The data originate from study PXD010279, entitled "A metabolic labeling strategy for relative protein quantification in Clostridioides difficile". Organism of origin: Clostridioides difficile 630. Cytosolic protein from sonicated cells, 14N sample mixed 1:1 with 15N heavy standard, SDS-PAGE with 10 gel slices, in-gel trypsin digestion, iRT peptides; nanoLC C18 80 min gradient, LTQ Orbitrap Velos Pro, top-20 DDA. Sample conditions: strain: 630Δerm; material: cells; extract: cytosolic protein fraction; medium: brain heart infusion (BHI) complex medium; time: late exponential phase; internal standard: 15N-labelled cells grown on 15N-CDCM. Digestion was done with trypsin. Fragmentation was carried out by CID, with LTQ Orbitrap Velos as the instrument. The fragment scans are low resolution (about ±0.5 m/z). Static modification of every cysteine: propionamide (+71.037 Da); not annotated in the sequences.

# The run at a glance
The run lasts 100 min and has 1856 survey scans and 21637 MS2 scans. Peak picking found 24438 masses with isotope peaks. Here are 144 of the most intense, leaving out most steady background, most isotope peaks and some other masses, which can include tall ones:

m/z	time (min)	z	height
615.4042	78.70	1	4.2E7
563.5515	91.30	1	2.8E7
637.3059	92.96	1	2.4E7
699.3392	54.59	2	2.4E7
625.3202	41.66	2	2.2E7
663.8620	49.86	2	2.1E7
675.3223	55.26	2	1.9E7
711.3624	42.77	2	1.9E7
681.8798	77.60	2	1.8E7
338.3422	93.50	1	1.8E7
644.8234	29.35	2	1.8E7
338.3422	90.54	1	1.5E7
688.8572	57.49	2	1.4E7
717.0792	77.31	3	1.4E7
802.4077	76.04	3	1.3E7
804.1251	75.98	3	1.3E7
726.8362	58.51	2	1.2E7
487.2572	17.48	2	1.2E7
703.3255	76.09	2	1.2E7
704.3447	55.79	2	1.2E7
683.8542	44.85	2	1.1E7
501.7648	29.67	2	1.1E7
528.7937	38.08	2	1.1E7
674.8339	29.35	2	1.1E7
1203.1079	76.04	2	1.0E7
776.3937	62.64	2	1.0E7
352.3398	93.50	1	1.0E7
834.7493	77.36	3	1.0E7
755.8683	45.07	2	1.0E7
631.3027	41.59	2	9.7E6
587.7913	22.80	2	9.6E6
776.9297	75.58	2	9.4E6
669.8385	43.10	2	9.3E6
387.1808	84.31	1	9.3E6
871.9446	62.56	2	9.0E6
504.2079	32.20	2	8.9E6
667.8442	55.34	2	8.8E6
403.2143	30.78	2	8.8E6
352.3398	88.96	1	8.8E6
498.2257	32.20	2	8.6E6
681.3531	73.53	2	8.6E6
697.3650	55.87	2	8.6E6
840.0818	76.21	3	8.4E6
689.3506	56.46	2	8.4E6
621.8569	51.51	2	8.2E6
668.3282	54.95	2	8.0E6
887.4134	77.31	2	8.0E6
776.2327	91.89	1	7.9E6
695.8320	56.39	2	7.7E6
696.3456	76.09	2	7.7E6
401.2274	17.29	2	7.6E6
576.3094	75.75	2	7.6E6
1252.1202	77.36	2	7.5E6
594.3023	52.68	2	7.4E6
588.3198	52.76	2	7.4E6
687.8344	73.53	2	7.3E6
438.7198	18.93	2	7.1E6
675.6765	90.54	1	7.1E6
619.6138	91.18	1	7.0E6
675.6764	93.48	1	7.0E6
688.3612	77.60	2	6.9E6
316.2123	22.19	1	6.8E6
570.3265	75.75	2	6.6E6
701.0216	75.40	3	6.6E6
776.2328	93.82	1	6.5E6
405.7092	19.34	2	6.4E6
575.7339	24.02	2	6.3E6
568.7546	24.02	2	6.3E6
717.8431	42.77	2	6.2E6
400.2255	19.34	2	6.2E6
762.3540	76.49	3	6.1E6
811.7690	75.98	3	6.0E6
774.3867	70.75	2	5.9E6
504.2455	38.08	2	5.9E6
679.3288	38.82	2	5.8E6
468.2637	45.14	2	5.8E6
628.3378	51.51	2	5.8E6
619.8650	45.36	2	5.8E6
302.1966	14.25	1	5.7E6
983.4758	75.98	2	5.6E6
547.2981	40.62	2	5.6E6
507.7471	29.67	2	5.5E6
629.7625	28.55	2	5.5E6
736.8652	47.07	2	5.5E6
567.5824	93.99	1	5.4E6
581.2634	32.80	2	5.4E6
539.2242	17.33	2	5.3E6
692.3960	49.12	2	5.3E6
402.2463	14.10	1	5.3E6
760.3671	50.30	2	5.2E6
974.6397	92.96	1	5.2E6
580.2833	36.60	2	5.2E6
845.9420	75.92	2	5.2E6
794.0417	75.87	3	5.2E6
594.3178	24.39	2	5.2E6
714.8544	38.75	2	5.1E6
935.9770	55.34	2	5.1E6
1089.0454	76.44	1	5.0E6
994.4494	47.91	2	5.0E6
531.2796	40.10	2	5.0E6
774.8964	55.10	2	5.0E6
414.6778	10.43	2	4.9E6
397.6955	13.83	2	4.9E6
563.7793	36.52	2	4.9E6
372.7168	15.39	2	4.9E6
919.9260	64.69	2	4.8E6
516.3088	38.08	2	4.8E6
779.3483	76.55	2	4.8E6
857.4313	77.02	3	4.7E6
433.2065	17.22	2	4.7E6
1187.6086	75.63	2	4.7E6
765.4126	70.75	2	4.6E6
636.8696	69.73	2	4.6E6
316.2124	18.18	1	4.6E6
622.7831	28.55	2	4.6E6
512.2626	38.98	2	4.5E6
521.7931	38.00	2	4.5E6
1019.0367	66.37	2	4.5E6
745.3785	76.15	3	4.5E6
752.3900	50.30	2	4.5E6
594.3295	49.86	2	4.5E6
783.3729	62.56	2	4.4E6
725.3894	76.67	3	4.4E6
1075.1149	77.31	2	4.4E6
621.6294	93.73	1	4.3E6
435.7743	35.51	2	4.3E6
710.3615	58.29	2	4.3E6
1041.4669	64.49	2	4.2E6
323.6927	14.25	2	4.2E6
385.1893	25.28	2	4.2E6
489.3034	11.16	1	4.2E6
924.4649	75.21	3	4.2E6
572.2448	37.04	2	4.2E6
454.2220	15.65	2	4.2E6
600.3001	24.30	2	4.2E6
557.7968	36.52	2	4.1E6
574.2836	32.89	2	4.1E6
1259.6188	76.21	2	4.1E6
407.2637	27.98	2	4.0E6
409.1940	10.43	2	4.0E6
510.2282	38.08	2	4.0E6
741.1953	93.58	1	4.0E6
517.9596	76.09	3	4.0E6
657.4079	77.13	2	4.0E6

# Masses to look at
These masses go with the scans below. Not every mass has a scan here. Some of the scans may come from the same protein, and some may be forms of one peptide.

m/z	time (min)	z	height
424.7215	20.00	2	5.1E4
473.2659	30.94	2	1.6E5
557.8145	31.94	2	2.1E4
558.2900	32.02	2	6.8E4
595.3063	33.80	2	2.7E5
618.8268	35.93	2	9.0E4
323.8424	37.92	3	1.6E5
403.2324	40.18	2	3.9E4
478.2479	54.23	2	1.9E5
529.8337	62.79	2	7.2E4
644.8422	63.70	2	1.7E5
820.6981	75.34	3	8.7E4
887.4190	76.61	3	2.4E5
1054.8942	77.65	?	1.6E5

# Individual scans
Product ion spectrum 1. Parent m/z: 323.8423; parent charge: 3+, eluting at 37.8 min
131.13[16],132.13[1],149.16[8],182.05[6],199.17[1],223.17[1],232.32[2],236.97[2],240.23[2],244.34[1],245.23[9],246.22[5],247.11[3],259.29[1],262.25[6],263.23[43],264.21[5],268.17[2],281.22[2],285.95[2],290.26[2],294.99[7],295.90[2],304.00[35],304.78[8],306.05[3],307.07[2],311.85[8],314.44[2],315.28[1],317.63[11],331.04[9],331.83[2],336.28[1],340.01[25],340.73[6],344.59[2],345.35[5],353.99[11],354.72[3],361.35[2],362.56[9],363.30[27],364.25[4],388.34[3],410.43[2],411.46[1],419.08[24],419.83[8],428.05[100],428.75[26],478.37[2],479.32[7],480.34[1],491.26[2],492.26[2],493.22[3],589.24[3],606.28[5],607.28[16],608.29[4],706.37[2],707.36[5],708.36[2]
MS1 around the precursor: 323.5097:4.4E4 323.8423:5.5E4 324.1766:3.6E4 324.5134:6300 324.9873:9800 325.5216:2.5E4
Top hit: LHIDEVLM (prob. 90%)
Source protein: Signal recognition particle protein (ffh, Q18BB4)
Peak identities: 245.23 (y2-H2O), 263.23 (y2), 428.75 (y7²⁺), 479.32 (b4), 480.34 (b4+i), 491.26 (y4), 606.28 (y5), 707.36 (b6), 708.36 (b6+i)

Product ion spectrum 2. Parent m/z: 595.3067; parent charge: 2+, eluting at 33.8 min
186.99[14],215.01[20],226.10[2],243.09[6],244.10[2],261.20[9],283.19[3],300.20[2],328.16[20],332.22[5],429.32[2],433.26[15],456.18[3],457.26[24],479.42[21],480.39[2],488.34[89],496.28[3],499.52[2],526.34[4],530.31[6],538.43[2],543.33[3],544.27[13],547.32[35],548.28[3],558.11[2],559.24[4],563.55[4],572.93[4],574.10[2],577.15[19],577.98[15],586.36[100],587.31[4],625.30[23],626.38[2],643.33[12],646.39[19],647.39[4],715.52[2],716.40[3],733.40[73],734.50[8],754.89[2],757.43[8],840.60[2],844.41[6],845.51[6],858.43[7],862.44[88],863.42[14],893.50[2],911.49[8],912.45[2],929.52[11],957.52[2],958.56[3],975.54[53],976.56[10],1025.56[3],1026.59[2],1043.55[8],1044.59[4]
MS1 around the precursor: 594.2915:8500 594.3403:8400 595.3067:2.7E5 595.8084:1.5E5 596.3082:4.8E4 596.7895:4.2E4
Top hit: DVIESVNTANK (prob. 99%)
Source protein: P-type Ca(2+) transporter (CD630_16370, Q186J2)
Peak identities: 186.99 (a2), 215.01 (b2), 243.09 (y2-H2O), 261.20 (y2), 300.20 (a3), 328.16 (b3), 332.22 (y3), 429.32 (a4), 433.26 (y4), 457.26 (b4), 479.42 (y9-H2O²⁺), 488.34 (y9²⁺), 526.34 (b5-H2O), 530.31 (y5-NH3), 544.27 (b5), 547.32 (y5), 548.28 (y5+i), 586.36 (p-H2O²⁺), 625.30 (b6-H2O), 626.38 (b6-H2O+i), 643.33 (b6), 646.39 (y6), 647.39 (y6+i), 716.40 (y7-NH3), 733.40 (y7), 734.50 (y7+i), 757.43 (b7), 844.41 (y8-H2O), 858.43 (b8), 862.44 (y8), 863.42 (y8+i), 911.49 (b9-H2O), 929.52 (b9), 957.52 (y9-H2O), 958.56 (y9-NH3), 975.54 (y9), 976.56 (y9+i), 1025.56 (b10-H2O), 1043.55 (b10), 1044.59 (b10+i)

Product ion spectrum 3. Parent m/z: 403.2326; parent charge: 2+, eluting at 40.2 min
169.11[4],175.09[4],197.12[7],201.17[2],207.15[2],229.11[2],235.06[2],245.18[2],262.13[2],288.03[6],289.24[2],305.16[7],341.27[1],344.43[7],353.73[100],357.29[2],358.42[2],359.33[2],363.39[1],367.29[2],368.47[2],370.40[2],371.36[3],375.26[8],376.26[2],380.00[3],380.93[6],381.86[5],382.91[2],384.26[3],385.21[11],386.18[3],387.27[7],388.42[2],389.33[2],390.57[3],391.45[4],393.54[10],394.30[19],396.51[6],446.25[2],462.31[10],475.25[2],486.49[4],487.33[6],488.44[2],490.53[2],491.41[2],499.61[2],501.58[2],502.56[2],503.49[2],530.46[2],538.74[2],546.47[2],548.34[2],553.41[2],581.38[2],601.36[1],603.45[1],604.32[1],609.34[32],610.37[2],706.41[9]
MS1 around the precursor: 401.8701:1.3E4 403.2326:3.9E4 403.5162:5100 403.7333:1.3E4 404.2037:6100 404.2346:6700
Top hit: VPFSISR (prob. 99%)
Source protein: Rqc2 homolog RqcH (fbpA, Q182T2)
Peak identities: 169.11 (a2), 175.09 (y1), 197.12 (b2), 305.16 (y5²⁺), 353.73 (y6²⁺), 375.26 (y3), 376.26 (y3+i), 394.30 (p-H2O²⁺), 462.31 (y4), 609.34 (y5), 610.37 (y5+i), 706.41 (y6)

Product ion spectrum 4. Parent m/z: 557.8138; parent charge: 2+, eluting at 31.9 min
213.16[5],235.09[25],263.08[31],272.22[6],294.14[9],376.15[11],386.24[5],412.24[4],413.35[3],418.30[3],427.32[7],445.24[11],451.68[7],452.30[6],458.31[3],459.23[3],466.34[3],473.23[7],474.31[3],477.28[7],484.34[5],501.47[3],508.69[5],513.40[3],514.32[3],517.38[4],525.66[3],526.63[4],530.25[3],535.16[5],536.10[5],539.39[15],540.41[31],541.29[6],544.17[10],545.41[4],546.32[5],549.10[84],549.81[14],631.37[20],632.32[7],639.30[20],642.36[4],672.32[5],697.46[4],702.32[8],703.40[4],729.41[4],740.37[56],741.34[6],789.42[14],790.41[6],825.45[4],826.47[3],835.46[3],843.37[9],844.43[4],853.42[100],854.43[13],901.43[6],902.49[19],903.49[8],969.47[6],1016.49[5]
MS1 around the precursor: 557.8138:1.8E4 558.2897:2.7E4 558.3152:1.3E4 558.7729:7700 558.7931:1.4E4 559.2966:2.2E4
Top hit: LVLSASASNPR (prob. 99%)
Source protein: Rqc2 homolog RqcH (fbpA, Q182T2)
Peak identities: 213.16 (b2), 272.22 (y2), 386.24 (y3), 451.68 (y9²⁺), 466.34 (b5-H2O), 473.23 (y4), 474.31 (y4+i), 484.34 (b5), 544.17 (y5), 549.10 (p-H2O²⁺), 631.37 (y6), 632.32 (y6+i), 642.36 (b7), 702.32 (y7), 703.40 (y7+i), 729.41 (b8), 789.42 (y8), 790.41 (y8+i), 825.45 (b9-H2O), 843.37 (b9), 844.43 (b9+i), 902.49 (y9), 903.49 (y9+i)

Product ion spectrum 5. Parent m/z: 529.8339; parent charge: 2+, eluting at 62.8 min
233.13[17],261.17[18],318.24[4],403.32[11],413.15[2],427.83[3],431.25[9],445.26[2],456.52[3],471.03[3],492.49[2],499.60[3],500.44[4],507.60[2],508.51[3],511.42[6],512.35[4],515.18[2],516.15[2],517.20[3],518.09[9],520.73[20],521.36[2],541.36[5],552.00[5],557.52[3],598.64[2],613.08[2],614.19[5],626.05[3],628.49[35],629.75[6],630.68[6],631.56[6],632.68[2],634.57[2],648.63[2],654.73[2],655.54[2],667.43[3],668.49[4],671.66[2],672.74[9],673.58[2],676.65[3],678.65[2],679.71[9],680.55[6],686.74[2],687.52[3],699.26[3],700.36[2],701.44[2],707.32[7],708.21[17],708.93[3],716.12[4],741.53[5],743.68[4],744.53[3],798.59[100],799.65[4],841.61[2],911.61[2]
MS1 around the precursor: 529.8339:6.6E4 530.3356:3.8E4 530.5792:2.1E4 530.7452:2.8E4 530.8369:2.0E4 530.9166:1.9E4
Top hit: FLGISPIIAK (prob. 98%)
Source protein: Rqc2 homolog RqcH (fbpA, Q182T2)
Peak identities: 233.13 (a2), 261.17 (b2), 318.24 (b3), 403.32 (a4), 431.25 (b4), 520.73 (p-H2O²⁺), 541.36 (y5), 628.49 (y6), 741.53 (y7), 798.59 (y8), 799.65 (y8+i), 841.61 (b8), 911.61 (y9)

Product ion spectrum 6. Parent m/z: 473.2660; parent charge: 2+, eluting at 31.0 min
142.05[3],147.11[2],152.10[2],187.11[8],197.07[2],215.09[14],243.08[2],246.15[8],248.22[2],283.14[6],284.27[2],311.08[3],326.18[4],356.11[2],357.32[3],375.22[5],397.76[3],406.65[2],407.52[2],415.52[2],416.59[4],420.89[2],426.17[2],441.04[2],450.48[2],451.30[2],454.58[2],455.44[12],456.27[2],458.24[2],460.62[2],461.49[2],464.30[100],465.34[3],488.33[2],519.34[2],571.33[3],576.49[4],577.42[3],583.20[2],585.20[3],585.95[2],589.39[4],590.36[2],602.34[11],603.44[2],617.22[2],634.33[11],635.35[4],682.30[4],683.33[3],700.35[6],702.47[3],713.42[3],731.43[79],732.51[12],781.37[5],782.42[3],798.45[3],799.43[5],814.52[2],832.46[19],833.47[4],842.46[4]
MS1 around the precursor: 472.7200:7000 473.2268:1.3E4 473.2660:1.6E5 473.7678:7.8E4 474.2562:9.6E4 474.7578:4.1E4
Top hit: LTENIEVK (prob. 99%)
Source protein: P-type Ca(2+) transporter (CD630_16370, Q186J2)
Peak identities: 147.11 (y1), 187.11 (a2), 197.07 (b2-H2O), 215.09 (b2), 246.15 (y2), 326.18 (b3-H2O), 375.22 (y3), 458.24 (b4), 464.30 (p-H2O²⁺), 488.33 (y4), 571.33 (b5), 602.34 (y5), 603.44 (y5+i), 682.30 (b6-H2O), 700.35 (b6), 713.42 (y6-H2O), 731.43 (y6), 732.51 (y6+i), 781.37 (b7-H2O), 799.43 (b7), 832.46 (y7), 833.47 (y7+i)

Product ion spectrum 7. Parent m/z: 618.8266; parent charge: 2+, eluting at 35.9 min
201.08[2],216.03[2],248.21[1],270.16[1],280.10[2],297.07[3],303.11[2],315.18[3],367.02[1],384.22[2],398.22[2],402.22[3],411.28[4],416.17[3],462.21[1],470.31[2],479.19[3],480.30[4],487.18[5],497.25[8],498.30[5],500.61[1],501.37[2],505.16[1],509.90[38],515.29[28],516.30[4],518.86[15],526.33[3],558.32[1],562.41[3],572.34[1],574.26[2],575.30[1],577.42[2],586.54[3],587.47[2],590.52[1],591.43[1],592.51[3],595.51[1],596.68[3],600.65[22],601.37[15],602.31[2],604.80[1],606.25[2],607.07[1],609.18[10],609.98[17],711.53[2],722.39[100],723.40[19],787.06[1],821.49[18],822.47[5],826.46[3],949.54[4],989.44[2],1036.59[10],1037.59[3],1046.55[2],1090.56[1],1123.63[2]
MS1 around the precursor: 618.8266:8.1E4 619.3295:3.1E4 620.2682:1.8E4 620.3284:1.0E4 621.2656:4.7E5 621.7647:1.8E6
Top hit: LSSQVPVDYTK (prob. 99%)
Source protein: Rqc2 homolog RqcH (fbpA, Q182T2)
Peak identities: 248.21 (y2), 398.22 (b4-H2O), 402.22 (y7-H2O²⁺), 411.28 (y3), 416.17 (b4), 497.25 (b5-H2O), 509.90 (y9-H2O²⁺), 515.29 (b5), 516.30 (b5+i), 518.86 (y9²⁺), 526.33 (y4), 562.41 (y10²⁺), 609.98 (p-H2O²⁺), 722.39 (y6), 723.40 (y6+i), 821.49 (y7), 822.47 (y7+i), 826.46 (b8), 949.54 (y8), 989.44 (b9), 1036.59 (y9), 1037.59 (y9+i), 1123.63 (y10)

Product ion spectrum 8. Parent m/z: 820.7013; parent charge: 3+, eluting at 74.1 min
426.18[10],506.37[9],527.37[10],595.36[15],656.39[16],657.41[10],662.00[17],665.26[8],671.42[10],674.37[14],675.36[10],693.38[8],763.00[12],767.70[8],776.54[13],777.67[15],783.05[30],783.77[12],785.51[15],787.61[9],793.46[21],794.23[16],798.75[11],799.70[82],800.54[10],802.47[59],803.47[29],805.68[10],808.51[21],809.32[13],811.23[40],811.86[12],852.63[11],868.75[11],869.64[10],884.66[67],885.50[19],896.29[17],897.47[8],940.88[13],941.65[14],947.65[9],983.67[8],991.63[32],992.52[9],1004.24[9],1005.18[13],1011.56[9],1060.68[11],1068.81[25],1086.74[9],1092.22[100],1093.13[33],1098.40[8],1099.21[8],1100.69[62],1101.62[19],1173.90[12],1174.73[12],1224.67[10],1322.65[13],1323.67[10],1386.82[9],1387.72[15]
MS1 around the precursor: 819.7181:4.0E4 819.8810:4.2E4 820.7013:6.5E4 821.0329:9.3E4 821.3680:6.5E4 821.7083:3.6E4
Top hit: unassigned

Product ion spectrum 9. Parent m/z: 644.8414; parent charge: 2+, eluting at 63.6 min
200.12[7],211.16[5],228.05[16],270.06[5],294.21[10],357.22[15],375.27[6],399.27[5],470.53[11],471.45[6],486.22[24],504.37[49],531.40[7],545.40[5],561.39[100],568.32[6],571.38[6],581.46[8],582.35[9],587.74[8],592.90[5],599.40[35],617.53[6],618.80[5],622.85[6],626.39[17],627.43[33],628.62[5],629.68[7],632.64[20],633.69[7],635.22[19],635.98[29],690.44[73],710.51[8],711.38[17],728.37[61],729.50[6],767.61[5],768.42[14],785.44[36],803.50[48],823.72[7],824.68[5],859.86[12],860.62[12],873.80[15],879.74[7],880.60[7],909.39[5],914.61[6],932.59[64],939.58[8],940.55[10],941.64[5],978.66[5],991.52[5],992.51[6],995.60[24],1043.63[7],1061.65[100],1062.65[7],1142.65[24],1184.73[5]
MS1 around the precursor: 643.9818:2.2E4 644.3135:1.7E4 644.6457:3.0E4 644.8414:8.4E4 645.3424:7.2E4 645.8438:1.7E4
Top hit: NLEELEGPIFK (prob. 99%)
Source protein: Rqc2 homolog RqcH (fbpA, Q182T2)
Peak identities: 200.12 (a2), 211.16 (b2-NH3), 228.05 (b2), 294.21 (y2), 357.22 (b3), 486.22 (b4), 504.37 (y4), 531.40 (y9²⁺), 561.39 (y5), 571.38 (a5), 581.46 (b5-H2O), 582.35 (b5-NH3), 587.74 (y10²⁺), 599.40 (b5), 635.98 (p-H2O²⁺), 690.44 (y6), 710.51 (b6-H2O), 711.38 (b6-NH3), 728.37 (b6), 729.50 (b6+i), 768.42 (b7-NH3), 785.44 (b7), 803.50 (y7), 914.61 (y8-H2O), 932.59 (y8), 978.66 (b9-NH3), 995.60 (b9), 1043.63 (y9-H2O), 1061.65 (y9), 1062.65 (y9+i), 1142.65 (b10)

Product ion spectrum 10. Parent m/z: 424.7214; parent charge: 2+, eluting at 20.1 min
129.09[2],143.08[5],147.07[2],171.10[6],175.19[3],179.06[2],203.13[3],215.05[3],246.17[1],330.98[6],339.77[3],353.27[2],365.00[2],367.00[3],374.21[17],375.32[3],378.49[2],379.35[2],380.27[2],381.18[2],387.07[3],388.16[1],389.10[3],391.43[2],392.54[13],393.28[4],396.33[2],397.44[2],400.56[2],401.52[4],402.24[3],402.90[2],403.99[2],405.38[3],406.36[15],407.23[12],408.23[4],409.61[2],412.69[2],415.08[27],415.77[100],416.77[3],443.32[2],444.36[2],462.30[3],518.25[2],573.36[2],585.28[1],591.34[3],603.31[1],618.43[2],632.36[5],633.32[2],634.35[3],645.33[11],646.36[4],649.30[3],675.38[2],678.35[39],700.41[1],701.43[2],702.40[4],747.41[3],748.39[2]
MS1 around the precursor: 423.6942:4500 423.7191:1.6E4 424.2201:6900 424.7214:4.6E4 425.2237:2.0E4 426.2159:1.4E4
Top hit: GLSESEVK (prob. 99%)
Source protein: P-type Ca(2+) transporter (CD630_16370, Q186J2)
Peak identities: 143.08 (a2), 171.10 (b2), 387.07 (b4), 415.77 (p-H2O²⁺), 462.30 (y4), 573.36 (y5-H2O), 591.34 (y5), 678.35 (y6), 702.40 (b7)

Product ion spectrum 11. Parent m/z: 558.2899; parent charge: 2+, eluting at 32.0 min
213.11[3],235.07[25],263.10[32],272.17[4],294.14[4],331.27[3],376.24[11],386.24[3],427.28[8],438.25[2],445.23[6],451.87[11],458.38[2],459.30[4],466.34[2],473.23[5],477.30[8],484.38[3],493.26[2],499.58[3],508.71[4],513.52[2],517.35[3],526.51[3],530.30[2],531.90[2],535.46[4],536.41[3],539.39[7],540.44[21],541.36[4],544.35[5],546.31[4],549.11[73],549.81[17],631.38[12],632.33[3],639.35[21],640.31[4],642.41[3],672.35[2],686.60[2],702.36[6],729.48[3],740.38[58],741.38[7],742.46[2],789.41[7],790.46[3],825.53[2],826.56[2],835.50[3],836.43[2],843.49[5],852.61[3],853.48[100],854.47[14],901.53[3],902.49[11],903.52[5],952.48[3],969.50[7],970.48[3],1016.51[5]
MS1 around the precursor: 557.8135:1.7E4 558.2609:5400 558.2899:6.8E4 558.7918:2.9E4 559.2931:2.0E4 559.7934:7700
Top hit: VYLTSNYQK (prob. 99%)
Source protein: Rqc2 homolog RqcH (fbpA, Q182T2)
Peak identities: 235.07 (a2), 263.10 (b2), 376.24 (b3), 427.28 (y7²⁺), 438.25 (y3), 459.30 (b4-H2O), 477.30 (b4), 546.31 (b5-H2O), 549.11 (p-H2O²⁺), 639.35 (y5), 640.31 (y5+i), 740.38 (y6), 741.38 (y6+i), 835.50 (y7-H2O), 853.48 (y7), 854.47 (y7+i), 952.48 (b8-NH3), 969.50 (b8), 970.48 (b8+i), 1016.51 (y8)

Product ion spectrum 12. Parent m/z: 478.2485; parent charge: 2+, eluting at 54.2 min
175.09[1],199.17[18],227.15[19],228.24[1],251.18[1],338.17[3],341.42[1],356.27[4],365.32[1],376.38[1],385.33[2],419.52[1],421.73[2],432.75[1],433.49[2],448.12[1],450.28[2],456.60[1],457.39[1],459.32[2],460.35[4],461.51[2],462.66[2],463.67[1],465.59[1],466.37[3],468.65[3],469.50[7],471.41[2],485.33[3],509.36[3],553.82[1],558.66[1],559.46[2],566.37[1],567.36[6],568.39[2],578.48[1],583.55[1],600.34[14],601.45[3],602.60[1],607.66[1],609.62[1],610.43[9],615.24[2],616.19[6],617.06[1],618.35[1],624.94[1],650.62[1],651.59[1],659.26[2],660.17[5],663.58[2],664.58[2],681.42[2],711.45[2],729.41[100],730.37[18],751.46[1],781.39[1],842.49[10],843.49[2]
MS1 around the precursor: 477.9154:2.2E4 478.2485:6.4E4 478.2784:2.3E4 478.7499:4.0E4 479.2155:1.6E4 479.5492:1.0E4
Top hit: ILEDFYR (prob. 99%)
Source protein: Rqc2 homolog RqcH (fbpA, Q182T2)
Peak identities: 199.17 (a2), 227.15 (b2), 338.17 (y2), 356.27 (b3), 469.50 (p-H2O²⁺), 485.33 (y3), 600.34 (y4), 601.45 (y4+i), 729.41 (y5), 730.37 (y5+i), 842.49 (y6), 843.49 (y6+i)

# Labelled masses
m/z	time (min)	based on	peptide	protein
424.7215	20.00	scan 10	GLSESEVK	P-type Ca(2+) transporter (Q186J2)
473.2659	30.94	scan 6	LTENIEVK	P-type Ca(2+) transporter (Q186J2)
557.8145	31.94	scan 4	LVLSASASNPR	fbpA
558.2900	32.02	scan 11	VYLTSNYQK	fbpA
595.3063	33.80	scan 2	DVIESVNTANK	P-type Ca(2+) transporter (Q186J2)
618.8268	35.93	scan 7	LSSQVPVDYTK	fbpA
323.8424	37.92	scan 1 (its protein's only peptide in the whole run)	LHIDEVLM	ffh (rests on one peptide)
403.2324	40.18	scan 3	VPFSISR	fbpA
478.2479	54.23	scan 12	ILEDFYR	fbpA
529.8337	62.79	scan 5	FLGISPIIAK	fbpA
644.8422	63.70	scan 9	NLEELEGPIFK	fbpA
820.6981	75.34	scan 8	no label	-
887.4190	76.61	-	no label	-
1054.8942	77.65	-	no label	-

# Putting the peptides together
- Scans 2, 6 and 10: 3 peptides of P-type Ca(2+) transporter (CD630_16370, Q186J2). These scans cover residues 28-35, 117-124 and 565-575 of its 919 residues.
- Scans 3, 4, 5, 7, 9, 11 and 12: 7 peptides of Rqc2 homolog RqcH (fbpA, Q182T2). These scans cover residues 48-67, 147-153, 186-196, 202-211, 290-296 and 541-551 of its 591 residues.